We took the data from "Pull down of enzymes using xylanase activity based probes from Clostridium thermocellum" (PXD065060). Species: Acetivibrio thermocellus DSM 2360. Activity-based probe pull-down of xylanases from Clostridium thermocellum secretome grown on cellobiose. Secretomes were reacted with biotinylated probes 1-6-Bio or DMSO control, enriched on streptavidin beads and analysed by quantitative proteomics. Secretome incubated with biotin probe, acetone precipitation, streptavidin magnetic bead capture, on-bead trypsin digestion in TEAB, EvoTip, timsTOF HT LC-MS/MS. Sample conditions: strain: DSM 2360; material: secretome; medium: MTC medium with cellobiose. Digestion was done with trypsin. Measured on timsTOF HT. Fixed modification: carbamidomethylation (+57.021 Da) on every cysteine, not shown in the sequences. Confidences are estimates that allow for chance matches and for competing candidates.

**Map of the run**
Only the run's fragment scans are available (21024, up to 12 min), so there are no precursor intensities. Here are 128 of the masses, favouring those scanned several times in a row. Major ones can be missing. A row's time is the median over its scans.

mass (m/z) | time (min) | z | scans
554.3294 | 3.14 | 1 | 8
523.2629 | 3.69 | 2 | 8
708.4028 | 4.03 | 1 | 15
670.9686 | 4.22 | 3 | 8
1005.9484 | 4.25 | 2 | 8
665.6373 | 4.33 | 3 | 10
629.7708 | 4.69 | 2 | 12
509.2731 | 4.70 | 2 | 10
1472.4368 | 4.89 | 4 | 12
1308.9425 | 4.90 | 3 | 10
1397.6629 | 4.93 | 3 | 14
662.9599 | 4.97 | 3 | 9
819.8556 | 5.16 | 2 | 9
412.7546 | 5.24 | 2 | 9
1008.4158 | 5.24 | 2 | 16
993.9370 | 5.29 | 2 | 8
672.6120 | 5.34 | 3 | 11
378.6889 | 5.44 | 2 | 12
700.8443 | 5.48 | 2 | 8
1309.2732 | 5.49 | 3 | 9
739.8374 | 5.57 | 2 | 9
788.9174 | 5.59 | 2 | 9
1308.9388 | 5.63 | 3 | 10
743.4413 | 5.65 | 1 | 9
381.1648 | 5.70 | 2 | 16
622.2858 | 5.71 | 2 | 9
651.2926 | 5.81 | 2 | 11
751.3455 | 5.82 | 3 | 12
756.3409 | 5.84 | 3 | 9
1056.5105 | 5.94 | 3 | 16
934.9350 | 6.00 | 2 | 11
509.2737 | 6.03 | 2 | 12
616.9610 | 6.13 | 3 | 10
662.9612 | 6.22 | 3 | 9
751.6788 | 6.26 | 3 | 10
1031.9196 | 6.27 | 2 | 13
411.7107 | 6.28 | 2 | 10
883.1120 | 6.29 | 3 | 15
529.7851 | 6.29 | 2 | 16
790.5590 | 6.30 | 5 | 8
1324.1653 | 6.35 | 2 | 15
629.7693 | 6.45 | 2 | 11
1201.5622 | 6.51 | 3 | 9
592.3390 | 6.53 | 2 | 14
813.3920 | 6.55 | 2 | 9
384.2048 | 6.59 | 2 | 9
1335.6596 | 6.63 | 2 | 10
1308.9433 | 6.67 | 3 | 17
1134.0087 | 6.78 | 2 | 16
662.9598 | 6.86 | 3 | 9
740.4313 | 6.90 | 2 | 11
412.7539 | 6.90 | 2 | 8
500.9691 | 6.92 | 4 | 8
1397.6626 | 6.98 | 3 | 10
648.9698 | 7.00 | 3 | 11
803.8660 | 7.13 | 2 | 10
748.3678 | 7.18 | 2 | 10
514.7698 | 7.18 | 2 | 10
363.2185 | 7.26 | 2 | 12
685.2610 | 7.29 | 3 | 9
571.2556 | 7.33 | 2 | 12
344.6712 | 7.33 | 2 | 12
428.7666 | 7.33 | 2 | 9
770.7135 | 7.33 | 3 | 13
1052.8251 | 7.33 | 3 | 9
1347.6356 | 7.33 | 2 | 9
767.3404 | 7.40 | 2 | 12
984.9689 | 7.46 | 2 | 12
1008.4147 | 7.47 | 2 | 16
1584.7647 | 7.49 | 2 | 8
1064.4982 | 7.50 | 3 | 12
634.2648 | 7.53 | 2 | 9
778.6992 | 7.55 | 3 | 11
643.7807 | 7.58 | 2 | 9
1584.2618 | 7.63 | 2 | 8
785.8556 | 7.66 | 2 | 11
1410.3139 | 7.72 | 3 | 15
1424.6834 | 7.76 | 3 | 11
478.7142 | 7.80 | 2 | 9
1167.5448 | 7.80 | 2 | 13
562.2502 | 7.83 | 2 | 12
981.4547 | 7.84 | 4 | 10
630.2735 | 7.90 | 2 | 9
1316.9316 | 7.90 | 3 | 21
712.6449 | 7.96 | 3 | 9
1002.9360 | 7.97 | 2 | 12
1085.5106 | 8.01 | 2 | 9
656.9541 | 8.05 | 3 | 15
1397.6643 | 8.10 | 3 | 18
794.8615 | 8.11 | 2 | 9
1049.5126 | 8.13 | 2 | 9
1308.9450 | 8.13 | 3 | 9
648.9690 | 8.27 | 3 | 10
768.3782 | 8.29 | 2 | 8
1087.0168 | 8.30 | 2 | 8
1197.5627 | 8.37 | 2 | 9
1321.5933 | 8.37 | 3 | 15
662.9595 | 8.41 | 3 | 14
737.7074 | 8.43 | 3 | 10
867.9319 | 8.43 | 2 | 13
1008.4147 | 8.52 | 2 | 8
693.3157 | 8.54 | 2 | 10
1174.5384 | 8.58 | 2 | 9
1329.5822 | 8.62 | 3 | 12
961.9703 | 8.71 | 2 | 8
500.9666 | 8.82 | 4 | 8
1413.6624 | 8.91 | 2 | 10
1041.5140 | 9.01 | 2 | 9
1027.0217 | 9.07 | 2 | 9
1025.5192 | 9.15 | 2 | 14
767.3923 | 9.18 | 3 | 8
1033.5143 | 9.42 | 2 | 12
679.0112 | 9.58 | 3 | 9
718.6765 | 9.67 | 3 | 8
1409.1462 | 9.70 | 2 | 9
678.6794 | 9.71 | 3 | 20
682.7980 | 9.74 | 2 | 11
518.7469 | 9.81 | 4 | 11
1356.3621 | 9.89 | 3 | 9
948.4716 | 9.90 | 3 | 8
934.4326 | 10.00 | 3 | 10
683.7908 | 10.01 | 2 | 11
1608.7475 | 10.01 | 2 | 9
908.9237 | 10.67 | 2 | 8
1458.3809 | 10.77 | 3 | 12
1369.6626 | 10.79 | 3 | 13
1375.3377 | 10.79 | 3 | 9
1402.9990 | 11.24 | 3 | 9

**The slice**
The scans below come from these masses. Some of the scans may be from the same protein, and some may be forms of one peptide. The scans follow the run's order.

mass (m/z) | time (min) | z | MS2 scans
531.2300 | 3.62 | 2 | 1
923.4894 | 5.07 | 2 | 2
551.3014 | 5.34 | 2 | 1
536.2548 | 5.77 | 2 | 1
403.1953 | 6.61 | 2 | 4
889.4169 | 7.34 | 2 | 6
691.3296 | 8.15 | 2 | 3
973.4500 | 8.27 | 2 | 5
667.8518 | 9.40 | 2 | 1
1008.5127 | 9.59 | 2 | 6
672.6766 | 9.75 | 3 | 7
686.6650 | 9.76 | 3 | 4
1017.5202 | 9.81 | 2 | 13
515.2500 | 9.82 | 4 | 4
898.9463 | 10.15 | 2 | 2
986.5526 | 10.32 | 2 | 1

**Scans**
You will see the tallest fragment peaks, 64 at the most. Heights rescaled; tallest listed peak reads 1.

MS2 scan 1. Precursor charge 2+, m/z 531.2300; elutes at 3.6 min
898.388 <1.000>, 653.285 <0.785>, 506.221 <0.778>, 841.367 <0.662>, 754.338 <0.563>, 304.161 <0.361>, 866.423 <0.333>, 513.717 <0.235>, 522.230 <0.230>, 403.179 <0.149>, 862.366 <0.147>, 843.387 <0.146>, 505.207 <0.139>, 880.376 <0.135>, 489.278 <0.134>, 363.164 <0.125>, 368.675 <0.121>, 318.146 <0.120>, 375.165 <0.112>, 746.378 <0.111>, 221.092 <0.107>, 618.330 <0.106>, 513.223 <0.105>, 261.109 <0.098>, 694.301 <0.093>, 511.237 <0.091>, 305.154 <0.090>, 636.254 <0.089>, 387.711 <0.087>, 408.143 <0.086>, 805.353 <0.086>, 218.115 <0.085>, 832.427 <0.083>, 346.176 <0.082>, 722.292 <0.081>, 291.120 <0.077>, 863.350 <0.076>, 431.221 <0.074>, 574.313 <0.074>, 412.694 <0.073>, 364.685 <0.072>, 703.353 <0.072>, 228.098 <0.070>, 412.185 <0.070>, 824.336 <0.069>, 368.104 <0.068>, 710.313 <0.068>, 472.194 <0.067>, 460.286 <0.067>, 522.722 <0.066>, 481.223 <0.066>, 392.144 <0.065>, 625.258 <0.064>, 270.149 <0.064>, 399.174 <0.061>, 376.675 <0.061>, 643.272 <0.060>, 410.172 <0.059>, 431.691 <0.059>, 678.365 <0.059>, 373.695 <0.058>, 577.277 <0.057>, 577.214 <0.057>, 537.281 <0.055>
Assigned peaks:
y2	304.161
y4	506.221
y5	653.285
y6	754.338
y7	841.367
y8	898.388
b2	221.092
b6	643.272
y5-H2O²⁺	318.146
y7-NH3	824.336
y7-H2O²⁺	412.185
y8-H2O	880.376
b6-H2O	625.258
prec-H2O²⁺	522.230
prec-NH3²⁺	522.722
Putative peptide: YGSTFSDER
Chance of being right: 99%
Source protein: Uncharacterized protein (Cthe_2806, A3DJ76)

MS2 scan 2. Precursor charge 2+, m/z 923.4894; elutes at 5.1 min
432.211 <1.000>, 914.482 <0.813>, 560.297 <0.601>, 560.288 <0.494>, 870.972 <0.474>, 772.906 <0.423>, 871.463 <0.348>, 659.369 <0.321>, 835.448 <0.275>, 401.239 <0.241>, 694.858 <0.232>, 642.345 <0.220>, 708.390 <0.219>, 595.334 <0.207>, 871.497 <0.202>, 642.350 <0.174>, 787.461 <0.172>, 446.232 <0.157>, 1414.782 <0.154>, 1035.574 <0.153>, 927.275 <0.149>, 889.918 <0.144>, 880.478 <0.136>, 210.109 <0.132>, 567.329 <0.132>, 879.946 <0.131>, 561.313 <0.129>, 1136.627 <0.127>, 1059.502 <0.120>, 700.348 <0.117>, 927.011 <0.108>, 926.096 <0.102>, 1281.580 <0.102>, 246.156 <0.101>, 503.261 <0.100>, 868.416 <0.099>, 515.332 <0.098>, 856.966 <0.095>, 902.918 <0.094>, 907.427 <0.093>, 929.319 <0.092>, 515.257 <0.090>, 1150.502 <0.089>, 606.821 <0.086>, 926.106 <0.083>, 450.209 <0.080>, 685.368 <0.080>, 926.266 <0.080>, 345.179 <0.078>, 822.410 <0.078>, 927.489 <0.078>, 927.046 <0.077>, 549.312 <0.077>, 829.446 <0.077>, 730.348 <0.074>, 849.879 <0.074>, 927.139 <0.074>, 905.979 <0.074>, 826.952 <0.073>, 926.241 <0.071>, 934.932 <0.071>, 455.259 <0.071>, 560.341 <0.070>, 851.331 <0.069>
Assigned peaks:
y5	432.211
y6	560.297
y7	659.369
y8	787.461
y10	1035.574
y11	1136.627
y13²⁺	694.858
y15²⁺	772.906
y16²⁺	829.446
b4	401.239
b10	1059.502
b13	1414.782
b16²⁺	835.448
b17²⁺	870.972
y7-NH3	642.345
y9-NH3	871.497
y17-NH3²⁺	871.463
prec-H2O²⁺	914.482
Putative peptide: STLVGHDTFTKVKPSAAS
Chance of being right: 99%
Source protein: Streptavidin (P22629, Streptomyces avidinii), a common contaminant

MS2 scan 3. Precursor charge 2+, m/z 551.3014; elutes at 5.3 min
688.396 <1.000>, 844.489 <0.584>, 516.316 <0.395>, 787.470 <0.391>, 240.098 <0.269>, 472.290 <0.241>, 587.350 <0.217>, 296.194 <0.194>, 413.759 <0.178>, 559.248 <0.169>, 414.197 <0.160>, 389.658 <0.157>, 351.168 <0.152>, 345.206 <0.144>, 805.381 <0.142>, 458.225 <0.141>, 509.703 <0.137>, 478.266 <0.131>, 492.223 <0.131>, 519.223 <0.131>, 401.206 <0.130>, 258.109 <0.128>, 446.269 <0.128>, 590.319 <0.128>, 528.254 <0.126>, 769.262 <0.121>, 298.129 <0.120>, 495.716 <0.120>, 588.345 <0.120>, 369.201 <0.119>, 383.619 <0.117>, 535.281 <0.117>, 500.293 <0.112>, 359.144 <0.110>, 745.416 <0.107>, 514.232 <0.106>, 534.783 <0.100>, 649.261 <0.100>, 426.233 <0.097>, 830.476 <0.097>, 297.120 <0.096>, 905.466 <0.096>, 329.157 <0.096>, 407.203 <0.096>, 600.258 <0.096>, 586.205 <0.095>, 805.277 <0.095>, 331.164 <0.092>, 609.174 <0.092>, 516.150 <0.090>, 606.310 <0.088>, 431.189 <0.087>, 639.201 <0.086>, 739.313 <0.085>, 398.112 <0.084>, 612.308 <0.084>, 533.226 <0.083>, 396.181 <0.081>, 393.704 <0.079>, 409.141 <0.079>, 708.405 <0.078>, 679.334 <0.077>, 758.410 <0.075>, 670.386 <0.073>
Assigned peaks:
y4	516.316
y5	587.350
y6	688.396
y7	787.470
y8	844.489
b2	258.109
b4	414.197
y6-H2O	670.386
y9-NH3²⁺	478.266
b2-H2O	240.098
b3-H2O	297.120
b4-H2O	396.181
int VTAE	401.206
Putative peptide: EQGVTAELVR
Chance of being right: 99%
Source protein: Triosephosphate isomerase (tpiA, A3DBQ1)

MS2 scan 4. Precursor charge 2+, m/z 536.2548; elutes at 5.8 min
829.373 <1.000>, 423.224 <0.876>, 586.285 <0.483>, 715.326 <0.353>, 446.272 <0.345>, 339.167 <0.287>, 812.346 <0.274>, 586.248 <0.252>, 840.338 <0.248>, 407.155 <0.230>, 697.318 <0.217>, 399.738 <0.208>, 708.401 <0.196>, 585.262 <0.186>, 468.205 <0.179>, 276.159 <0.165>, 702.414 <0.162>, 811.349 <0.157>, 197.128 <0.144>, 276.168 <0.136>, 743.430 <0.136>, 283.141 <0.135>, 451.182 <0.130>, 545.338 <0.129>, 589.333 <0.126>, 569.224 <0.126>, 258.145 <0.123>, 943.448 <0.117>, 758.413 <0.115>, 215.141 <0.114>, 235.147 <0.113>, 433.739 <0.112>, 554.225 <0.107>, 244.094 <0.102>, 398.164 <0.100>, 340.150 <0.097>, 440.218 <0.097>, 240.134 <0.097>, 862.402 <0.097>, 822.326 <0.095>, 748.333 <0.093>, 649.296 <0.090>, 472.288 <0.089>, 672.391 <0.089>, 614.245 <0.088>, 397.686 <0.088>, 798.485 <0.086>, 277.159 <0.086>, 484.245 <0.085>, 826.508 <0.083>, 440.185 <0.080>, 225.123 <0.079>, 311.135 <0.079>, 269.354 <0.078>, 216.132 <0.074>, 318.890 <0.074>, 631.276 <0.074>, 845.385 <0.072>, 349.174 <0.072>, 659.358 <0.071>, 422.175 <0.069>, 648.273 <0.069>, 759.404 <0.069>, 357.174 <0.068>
Assigned peaks:
y2	276.159
y3	423.224
y4	586.285
y5	715.326
y6	829.373
b3	357.174
y2-H2O	258.145
y5-H2O	697.318
y6-H2O	811.349
y6-NH3	812.346
b2-H2O	225.123
b3-H2O	339.167
b3-NH3	340.150
b4-H2O	468.205
b5-H2O	631.276
a2	215.141
int NE	244.094
int NEY	407.155
int NEYF	554.225
int EYFE	569.224
Putative peptide: ELNEYFEK
Chance of being right: 99%
Source protein: DUF1858 domain-containing protein (Cthe_3092, A3DK08)

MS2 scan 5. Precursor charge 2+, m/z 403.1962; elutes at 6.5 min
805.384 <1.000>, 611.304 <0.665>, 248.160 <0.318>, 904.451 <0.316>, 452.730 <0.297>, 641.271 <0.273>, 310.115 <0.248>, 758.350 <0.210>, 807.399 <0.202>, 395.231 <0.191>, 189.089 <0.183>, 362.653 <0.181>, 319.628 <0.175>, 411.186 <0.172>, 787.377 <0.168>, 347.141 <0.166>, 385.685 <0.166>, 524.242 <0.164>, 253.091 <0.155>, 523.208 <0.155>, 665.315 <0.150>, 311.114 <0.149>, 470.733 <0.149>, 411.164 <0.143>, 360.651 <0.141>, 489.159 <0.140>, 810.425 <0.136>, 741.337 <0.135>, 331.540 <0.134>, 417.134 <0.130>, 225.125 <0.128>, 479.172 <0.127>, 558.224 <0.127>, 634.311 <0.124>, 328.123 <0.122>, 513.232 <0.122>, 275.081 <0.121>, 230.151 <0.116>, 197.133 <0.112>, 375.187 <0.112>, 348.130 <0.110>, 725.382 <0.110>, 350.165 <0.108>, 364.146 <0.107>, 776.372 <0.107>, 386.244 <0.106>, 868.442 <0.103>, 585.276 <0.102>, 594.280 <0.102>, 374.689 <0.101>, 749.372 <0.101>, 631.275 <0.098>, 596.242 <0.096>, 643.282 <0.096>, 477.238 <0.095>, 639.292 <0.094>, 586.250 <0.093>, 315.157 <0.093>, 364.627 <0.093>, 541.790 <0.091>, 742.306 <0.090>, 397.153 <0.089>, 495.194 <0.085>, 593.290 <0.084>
Assigned peaks:
y2	248.160
y3	395.231
y5	611.304
y6²⁺	374.689
b3	310.115
b4	411.164
b5	558.224
y2-H2O	230.151
y5-H2O	593.290
y5-NH3	594.280
b6-H2O	641.271
prec	805.384
Putative peptide: GHDTFTK
Chance of being right: 95%
Source protein: Streptavidin (P22629, Streptomyces avidinii), a common contaminant

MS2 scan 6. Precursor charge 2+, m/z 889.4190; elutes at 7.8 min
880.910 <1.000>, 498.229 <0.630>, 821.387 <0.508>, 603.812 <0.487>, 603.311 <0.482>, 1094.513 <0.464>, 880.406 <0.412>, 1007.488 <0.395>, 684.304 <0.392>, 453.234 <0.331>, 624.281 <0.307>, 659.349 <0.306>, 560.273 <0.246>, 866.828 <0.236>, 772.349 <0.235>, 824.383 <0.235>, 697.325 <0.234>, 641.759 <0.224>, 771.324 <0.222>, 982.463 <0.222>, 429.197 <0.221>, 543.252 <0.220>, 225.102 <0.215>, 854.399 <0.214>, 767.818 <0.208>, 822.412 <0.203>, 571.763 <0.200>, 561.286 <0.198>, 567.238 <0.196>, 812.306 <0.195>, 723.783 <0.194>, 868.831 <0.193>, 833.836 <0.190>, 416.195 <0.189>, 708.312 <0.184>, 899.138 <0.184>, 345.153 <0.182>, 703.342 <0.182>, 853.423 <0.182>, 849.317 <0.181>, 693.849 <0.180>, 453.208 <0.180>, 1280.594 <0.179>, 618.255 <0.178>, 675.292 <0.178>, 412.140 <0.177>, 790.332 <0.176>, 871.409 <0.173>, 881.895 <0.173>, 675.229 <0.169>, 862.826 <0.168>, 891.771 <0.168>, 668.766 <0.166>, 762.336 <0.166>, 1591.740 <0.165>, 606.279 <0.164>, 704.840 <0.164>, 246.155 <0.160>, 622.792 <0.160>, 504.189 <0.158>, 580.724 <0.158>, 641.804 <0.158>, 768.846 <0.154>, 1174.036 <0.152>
Assigned peaks:
y2	246.155
y6	560.273
y7	659.349
y8	822.412
y10	1007.488
y11	1094.513
y12	1280.594
b2	225.102
b5	498.229
b6	684.304
y6-NH3	543.252
y15-NH3²⁺	768.846
prec-H2O²⁺	880.406
prec-NH3²⁺	880.910
Putative peptide: HSATTWSGQYVGGAEAR
Chance of being right: 99%
Source protein: Streptavidin (P22629, Streptomyces avidinii), a common contaminant

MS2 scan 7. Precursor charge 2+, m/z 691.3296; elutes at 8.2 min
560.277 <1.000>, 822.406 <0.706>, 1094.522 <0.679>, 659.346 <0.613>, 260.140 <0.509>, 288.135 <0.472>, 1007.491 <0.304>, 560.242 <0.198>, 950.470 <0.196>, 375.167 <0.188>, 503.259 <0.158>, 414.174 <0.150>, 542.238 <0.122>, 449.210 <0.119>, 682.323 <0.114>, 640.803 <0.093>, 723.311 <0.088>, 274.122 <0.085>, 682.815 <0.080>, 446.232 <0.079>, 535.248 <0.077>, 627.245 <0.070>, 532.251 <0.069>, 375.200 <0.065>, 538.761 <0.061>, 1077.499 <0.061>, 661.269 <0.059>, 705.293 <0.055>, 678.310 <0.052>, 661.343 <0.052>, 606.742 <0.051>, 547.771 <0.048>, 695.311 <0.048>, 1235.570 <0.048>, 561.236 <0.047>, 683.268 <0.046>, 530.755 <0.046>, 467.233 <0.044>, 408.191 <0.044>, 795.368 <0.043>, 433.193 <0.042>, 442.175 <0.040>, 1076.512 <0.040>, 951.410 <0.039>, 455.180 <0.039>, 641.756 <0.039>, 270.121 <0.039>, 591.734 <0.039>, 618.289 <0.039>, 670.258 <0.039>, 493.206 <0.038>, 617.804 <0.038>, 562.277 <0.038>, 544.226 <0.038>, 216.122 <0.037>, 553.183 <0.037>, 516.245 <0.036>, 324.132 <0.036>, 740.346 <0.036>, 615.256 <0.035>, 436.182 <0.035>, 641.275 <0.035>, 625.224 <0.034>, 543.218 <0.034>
Relative to scan 6, the neutral mass is about 396.18 Da lighter. The peaks in common include that scan's y6, y7, y8, y10 and y11.
Assigned peaks:
y3	375.200
y4	446.232
y5	503.259
y6	560.277
y7	659.346
y8	822.406
y9	950.470
y10	1007.491
y11	1094.522
y11²⁺	547.771
y12²⁺	640.803
b2	288.135
b3	375.167
b5	560.242
b6	723.311
y9-NH3²⁺	467.233
y11-H2O	1076.512
y11-NH3	1077.499
y11-H2O²⁺	538.761
b2-H2O	270.121
b4-H2O	414.174
b5-H2O	542.238
b5-NH3	543.218
b6-H2O	705.293
a2	260.140
a5	532.251
a6	695.311
prec-H2O²⁺	682.323
prec-NH3²⁺	682.815
int SGQY	436.182
Putative peptide: TWSGQYVGGAEAR
Chance of being right: 99%
Source protein: Streptavidin (P22629, Streptomyces avidinii), a common contaminant

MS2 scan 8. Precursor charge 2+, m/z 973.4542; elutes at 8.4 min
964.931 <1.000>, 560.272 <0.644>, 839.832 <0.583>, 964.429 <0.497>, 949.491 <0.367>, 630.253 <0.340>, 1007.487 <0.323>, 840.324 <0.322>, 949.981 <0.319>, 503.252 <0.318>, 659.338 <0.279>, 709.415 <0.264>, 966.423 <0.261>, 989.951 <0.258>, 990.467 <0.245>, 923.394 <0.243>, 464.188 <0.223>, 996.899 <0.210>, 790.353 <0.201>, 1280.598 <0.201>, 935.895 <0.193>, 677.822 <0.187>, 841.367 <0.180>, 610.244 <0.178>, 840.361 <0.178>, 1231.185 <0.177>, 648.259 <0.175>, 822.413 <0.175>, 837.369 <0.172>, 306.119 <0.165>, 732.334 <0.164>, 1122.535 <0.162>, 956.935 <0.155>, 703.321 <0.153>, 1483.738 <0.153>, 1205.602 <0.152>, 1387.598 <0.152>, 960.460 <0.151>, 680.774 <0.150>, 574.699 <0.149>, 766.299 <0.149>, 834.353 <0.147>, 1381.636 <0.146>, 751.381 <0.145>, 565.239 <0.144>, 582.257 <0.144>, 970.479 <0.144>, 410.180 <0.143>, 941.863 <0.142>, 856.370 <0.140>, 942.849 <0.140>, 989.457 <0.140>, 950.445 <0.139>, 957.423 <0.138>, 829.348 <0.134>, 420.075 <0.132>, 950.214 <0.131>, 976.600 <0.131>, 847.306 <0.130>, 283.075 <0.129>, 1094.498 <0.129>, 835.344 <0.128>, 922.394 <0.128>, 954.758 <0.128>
Assigned peaks: no assignments
Putative peptide: unassigned

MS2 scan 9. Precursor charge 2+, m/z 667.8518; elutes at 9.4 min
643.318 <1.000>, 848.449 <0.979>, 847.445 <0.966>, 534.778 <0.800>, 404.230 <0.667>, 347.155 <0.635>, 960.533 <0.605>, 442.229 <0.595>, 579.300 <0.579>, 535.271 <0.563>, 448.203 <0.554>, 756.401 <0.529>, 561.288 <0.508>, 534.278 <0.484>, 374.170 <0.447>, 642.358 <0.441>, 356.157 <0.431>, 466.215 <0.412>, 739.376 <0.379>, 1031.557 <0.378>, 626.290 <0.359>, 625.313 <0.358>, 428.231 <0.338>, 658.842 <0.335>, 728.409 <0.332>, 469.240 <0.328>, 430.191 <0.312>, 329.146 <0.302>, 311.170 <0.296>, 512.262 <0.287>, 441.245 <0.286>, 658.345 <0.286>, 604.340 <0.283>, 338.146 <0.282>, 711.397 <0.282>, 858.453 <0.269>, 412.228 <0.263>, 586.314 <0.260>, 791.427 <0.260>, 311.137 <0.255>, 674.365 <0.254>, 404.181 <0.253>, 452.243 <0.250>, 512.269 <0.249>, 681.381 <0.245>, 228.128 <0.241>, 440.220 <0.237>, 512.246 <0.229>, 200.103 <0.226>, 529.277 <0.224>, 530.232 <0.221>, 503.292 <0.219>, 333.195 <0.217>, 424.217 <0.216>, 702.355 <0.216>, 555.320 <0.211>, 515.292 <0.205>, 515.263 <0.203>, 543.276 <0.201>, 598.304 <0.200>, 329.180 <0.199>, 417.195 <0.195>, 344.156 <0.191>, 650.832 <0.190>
Assigned peaks:
y5	466.215
y6	579.300
b3	329.180
b5	643.318
b6	756.401
y4-H2O	347.155
y5-H2O	448.203
y6-H2O	561.288
y7-H2O	674.365
b3-H2O	311.170
b5-H2O	625.313
b5-NH3	626.290
b6-NH3	739.376
a6	728.409
prec-H2O²⁺	658.842
int NTQ	344.156
int QWL	428.231
int TQWL	529.277
int NTQW	530.232
Putative peptide: INTQWLLTSGTT
Chance of being right: 85%
Alternatives: something else, 15%
Source protein: Streptavidin (P22629, Streptomyces avidinii), a common contaminant

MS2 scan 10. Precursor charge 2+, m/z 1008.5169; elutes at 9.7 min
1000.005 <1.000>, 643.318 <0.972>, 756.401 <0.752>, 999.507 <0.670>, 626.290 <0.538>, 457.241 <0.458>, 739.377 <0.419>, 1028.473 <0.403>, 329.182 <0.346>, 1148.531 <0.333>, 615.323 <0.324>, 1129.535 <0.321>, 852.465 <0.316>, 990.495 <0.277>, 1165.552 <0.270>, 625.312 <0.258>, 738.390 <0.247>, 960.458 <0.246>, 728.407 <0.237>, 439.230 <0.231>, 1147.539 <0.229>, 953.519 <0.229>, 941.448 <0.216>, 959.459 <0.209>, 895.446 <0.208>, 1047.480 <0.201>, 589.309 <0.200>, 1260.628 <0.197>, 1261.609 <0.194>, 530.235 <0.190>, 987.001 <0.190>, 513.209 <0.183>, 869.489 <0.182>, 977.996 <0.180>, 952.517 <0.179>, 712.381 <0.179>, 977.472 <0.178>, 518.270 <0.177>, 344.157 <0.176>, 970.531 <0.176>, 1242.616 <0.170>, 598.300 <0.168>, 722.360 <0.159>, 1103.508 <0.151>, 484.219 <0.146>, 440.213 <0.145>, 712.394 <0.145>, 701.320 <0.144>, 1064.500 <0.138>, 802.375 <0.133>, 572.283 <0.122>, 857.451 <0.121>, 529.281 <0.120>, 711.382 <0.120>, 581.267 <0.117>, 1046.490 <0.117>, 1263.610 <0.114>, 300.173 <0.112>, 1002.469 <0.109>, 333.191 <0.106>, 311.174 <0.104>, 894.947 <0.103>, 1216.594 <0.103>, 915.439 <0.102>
Assigned peaks:
y2	333.191
y4	518.270
y5	589.309
y9	977.472
y10	1064.500
y11	1147.539
y12	1260.628
y16²⁺	894.947
b3	329.182
b4	457.241
b5	643.318
b6	756.401
b7	869.489
b8	952.517
y5-NH3	572.283
y6-NH3	701.320
y7-NH3	802.375
y9-H2O	959.459
y10-H2O	1046.490
y10-NH3	1047.480
y11-H2O	1129.535
y12-H2O	1242.616
b3-H2O	311.174
b4-H2O	439.230
b4-NH3	440.213
b5-H2O	625.312
b5-NH3	626.290
b6-H2O	738.390
b6-NH3	739.377
b7-NH3	852.465
a5	615.323
a6	728.407
prec-H2O²⁺	999.507
prec-NH3²⁺	1000.005
int WL	300.173
int NTQ	344.157
int NTQW	530.235
y16²⁺ M+1	895.446
y9-H2O M+1	960.458
Putative peptide: INTQWLLT[Dehydrated]SGTTEANAWK
Chance of being right: 30%
Alternatives: INTQWLLTSGT[Dehydrated]TEANAWK, 20%; INTQWLLTSGTT[Dehydrated]EANAWK, 15%; INTQWLLTS[Dehydrated]GTTEANAWK, 10%; something else, 25%
Source protein: Streptavidin (P22629, Streptomyces avidinii), a common contaminant, if the peptide is right

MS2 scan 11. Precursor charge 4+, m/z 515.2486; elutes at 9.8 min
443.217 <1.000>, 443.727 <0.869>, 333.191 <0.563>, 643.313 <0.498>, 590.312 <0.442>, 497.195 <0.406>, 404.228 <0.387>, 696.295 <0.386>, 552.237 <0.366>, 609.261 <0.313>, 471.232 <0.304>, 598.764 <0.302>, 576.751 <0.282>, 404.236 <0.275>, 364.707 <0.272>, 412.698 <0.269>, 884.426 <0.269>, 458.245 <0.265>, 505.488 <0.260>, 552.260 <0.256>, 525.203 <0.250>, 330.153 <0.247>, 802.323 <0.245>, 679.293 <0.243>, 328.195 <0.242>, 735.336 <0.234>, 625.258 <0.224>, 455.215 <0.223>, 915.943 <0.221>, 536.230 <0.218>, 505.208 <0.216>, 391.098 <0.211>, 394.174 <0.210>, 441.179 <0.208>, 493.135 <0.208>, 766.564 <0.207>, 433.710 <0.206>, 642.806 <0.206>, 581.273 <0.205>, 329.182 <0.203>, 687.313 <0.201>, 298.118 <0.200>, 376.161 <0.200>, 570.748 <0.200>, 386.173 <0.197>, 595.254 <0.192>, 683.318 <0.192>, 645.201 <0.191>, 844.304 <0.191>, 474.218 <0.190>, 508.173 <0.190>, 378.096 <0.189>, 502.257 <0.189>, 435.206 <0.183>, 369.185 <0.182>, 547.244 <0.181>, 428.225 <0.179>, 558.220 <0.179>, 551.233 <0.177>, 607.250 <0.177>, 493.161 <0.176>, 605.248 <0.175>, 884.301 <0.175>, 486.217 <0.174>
Assigned peaks: no assignments
Putative peptide: none found

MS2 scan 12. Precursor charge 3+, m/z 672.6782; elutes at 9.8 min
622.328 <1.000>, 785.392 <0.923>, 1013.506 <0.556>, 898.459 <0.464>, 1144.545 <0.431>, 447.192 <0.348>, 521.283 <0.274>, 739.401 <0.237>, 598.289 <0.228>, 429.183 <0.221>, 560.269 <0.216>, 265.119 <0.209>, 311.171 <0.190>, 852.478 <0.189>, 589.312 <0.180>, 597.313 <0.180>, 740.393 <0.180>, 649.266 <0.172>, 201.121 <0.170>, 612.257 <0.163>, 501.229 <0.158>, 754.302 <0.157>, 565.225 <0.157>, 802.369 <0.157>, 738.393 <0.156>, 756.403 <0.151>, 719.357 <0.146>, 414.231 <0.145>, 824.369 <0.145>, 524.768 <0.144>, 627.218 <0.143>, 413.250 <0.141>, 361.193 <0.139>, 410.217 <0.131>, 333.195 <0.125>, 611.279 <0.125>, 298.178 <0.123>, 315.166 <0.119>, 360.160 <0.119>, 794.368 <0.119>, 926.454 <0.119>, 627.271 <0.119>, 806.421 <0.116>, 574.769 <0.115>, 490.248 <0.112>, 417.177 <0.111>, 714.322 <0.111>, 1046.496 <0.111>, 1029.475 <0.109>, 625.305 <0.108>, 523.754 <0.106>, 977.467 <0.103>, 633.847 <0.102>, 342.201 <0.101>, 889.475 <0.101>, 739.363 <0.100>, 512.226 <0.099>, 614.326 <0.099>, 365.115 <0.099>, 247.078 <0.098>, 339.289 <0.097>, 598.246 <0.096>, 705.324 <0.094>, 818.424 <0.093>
Assigned peaks:
y2	333.195
y5	589.312
y9	977.467
y10	1046.496
y10²⁺	523.754
b6	756.403
y7-NH3	802.369
y10-NH3	1029.475
b3-H2O	311.171
b5-H2O	625.305
b6-H2O	738.393
b7-NH3	852.478
Putative peptide: INTQWLLTS[Dehydrated]GTTEANAWK
Chance of being right: 30%
Alternatives: something else, 70%
Source protein: Streptavidin (P22629, Streptomyces avidinii), a common contaminant, if the peptide is right

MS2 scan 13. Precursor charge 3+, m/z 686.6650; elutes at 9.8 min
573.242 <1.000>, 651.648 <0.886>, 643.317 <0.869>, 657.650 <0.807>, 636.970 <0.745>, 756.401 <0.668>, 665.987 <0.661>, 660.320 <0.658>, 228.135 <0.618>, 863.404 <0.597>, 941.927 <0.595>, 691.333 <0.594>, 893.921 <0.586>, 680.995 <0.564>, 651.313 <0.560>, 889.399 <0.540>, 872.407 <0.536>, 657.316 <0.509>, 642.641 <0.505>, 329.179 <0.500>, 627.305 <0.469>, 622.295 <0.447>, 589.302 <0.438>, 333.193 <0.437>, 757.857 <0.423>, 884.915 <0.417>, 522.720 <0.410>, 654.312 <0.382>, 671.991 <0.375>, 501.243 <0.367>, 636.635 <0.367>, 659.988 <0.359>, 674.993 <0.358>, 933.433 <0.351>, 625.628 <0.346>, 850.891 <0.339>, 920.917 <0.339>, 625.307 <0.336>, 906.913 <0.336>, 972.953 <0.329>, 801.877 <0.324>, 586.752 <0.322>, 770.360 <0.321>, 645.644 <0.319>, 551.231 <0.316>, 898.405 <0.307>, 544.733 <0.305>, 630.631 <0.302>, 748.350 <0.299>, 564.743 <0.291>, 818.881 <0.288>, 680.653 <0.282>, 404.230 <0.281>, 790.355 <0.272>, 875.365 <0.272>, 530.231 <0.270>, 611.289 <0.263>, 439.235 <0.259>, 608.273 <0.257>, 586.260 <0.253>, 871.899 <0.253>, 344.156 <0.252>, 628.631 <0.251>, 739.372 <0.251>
Compared with scan 9, the neutral mass is about 723.28 Da heavier. Shared peaks include scan 9's b3, b5 and b6.
Assigned peaks:
y2	333.193
y3	404.230
y5	589.302
y10²⁺	544.733
y17²⁺	972.953
b2	228.135
b3	329.179
b5	643.317
b6	756.401
y4-NH3	501.243
y11-H2O²⁺	586.260
y11-NH3²⁺	586.752
y16-H2O²⁺	906.913
b4-H2O	439.235
b5-H2O	625.307
b6-NH3	739.372
prec-H2O³⁺	680.653
prec-NH3³⁺	680.995
int NTQ	344.156
int NTQW	530.231
Putative peptide: INTQWLLTSGTTEANAWK, carrying an aluminium ion in place of three protons (+23.958 Da) at an undetermined site
Chance of being right: 90%
Source protein: Streptavidin (P22629, Streptomyces avidinii), a common contaminant

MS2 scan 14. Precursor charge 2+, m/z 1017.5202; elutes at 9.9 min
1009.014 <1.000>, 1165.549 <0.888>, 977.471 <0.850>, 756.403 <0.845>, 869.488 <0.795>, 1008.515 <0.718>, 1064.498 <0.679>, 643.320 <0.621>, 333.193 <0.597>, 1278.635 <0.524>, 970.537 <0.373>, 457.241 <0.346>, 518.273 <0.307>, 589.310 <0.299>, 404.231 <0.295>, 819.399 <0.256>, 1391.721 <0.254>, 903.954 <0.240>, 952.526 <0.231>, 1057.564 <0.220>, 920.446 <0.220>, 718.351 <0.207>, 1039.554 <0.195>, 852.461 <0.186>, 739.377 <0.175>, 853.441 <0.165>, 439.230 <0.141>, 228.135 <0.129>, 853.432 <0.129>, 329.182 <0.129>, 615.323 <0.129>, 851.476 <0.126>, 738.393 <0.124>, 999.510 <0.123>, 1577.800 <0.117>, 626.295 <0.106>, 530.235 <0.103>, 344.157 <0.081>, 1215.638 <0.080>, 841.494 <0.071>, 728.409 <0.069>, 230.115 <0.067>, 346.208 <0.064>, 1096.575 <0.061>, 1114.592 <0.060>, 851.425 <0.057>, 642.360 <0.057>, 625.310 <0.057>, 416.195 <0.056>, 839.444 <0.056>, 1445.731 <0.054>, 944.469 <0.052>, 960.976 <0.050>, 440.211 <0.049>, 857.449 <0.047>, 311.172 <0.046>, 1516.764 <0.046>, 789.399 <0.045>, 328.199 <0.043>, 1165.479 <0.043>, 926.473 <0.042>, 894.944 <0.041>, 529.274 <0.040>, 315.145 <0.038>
Compared with scan 13, the neutral mass is about 23.95 Da lighter. The peaks in common include scan 13's b2, b3, b5, b6, y2, y3 and y5. Shifted by that mass, divided by the ion's charge: that scan's y17²⁺ to 960.976.
Assigned peaks:
y2	333.193
y3	404.231
y4	518.273
y5	589.310
y6	718.351
y7	819.399
y8	920.446
y9	977.471
y10	1064.498
y11	1165.549
y12	1278.635
y13	1391.721
y14	1577.800
y14²⁺	789.399
y15²⁺	853.432
y16²⁺	903.954
y17²⁺	960.976
b2	228.135
b3	329.182
b4	457.241
b5	643.320
b6	756.403
b7	869.488
b8	970.537
b9	1057.564
b10	1114.592
b11	1215.638
b13	1445.731
b14	1516.764
y16-H2O²⁺	894.944
b3-H2O	311.172
b4-H2O	439.230
b4-NH3	440.211
b5-H2O	625.310
b5-NH3	626.295
b6-H2O	738.393
b6-NH3	739.377
b7-H2O	851.476
b7-NH3	852.461
b8-H2O	952.526
b9-H2O	1039.554
b10-H2O	1096.575
a5	615.323
a6	728.409
a7	841.494
prec-H2O²⁺	1008.515
prec-NH3²⁺	1009.014
int TQ	230.115
int QW	315.145
int NTQ	344.157
int TQW	416.195
int TQWL	529.274
int NTQW	530.235
Putative peptide: INTQWLLTSGTTEANAWK
Chance of being right: 99%
Source protein: Streptavidin (P22629, Streptomyces avidinii), a common contaminant

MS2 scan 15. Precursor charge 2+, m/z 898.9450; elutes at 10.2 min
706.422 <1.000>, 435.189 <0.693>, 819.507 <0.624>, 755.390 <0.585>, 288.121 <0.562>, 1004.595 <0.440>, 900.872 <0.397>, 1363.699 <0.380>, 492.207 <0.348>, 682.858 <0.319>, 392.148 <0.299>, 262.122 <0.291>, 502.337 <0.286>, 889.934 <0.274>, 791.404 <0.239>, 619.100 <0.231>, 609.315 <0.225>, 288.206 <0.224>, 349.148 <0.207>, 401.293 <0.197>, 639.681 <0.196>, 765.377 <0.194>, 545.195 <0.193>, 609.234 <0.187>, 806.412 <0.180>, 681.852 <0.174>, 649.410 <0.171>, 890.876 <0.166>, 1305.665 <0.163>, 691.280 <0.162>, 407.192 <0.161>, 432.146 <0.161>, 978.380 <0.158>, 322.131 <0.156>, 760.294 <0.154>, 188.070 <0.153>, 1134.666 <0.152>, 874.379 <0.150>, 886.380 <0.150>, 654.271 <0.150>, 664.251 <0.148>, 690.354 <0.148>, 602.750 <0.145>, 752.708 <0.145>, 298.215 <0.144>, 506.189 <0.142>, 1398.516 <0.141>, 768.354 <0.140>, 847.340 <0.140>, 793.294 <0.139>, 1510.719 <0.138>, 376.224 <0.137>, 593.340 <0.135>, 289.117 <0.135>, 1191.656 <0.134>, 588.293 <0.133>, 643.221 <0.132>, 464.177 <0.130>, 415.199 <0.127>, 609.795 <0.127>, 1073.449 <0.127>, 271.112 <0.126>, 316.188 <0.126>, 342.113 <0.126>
Assigned peaks:
y2	288.206
y3	401.293
y4	502.337
y5	649.410
y6	706.422
y7	819.507
y9	1004.595
y12	1305.665
y13²⁺	681.852
y14²⁺	755.390
b3	288.121
b4	435.189
b5	492.207
b7	664.251
b8	793.294
b10	978.380
b11-H2O	1073.449
a4	407.192
prec-H2O²⁺	889.934
Putative peptide: DTAFGN[Deamidated]GEGQLGFTILR
Chance of being right: 60%
Alternatives: something else, 40%
Source protein: Carbohydrate binding family 6 (Cthe_3012, A3DJS9), if the peptide is right

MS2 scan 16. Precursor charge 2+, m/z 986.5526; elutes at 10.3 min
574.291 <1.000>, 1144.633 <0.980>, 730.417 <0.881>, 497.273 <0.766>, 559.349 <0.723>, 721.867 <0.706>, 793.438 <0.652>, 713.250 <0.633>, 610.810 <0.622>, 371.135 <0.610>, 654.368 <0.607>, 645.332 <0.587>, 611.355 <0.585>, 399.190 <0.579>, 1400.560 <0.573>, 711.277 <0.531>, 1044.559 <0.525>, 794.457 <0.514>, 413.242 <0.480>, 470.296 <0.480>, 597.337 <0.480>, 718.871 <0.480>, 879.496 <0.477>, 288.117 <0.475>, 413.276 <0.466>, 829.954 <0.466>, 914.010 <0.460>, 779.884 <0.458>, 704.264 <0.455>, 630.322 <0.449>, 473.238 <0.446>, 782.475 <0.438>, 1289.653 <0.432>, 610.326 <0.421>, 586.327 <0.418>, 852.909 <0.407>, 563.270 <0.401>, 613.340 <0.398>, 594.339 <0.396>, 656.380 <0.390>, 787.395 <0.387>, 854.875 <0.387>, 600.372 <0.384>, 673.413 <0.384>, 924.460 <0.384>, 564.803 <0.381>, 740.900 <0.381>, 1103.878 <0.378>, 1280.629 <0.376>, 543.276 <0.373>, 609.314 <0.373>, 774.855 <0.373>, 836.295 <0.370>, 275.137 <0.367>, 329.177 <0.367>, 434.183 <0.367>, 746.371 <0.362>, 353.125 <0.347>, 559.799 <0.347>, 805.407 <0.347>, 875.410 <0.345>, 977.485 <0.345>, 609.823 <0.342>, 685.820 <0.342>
Assigned peaks:
y5	559.349
y10	1144.633
y15²⁺	829.954
y16²⁺	879.496
b10	1044.559
y7-H2O	782.475
y11-H2O²⁺	613.340
b5-H2O	497.273
b6-NH3	611.355
Putative peptide: TLVSNLTVSEQQLVEIAK
Chance of being right: 90%
Source protein: ABC transporter related protein (Cthe_0391, A3DCF0)

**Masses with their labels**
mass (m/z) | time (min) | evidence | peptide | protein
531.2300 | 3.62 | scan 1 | YGSTFSDER | Uncharacterized protein (A3DJ76)
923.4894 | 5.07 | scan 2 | STLVGHDTFTKVKPSAAS | Streptavidin (P22629) of Streptomyces avidinii, a contaminant
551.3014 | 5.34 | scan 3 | EQGVTAELVR | tpiA
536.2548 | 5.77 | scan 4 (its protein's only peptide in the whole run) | ELNEYFEK | DUF1858 domain-containing protein (A3DK08) (rests on one peptide)
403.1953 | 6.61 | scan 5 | GHDTFTK | Streptavidin (P22629) of Streptomyces avidinii, a contaminant
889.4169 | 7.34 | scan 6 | HSATTWSGQYVGGAEAR | Streptavidin (P22629) of Streptomyces avidinii, a contaminant
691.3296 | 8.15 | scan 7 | TWSGQYVGGAEAR | Streptavidin (P22629) of Streptomyces avidinii, a contaminant
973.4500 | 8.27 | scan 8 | not assigned | -
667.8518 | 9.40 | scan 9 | INTQWLLTSGTT | Streptavidin (P22629) of Streptomyces avidinii, a contaminant
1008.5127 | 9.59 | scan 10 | INTQWLLT[Dehydrated]SGTTEANAWK (only a guess) | Streptavidin (P22629) of Streptomyces avidinii, a contaminant, if the peptide is right
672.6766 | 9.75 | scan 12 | INTQWLLTS[Dehydrated]GTTEANAWK (only a guess) | Streptavidin (P22629) of Streptomyces avidinii, a contaminant, if the peptide is right
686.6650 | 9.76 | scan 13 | INTQWLLTSGTTEANAWK with an aluminium ion in place of three protons (+23.958 Da); the site is not settled | Streptavidin (P22629) of Streptomyces avidinii, a contaminant
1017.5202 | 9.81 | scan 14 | INTQWLLTSGTTEANAWK | Streptavidin (P22629) of Streptomyces avidinii, a contaminant
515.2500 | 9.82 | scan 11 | not assigned | -
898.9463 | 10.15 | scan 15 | DTAFGN[Deamidated]GEGQLGFTILR (uncertain) | Carbohydrate binding family 6 (A3DJS9), if the peptide is right
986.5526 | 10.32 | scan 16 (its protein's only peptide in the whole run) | TLVSNLTVSEQQLVEIAK | ABC transporter related protein (A3DCF0) (rests on one peptide)

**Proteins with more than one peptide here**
- Scans 2, 5, 6, 7, 9, 13 and 14: 6 peptides of Streptavidin (P22629, Streptomyces avidinii), a common contaminant. These scans cover residues 111-163 of its 183 residues. Scans 10 and 12 may belong here too.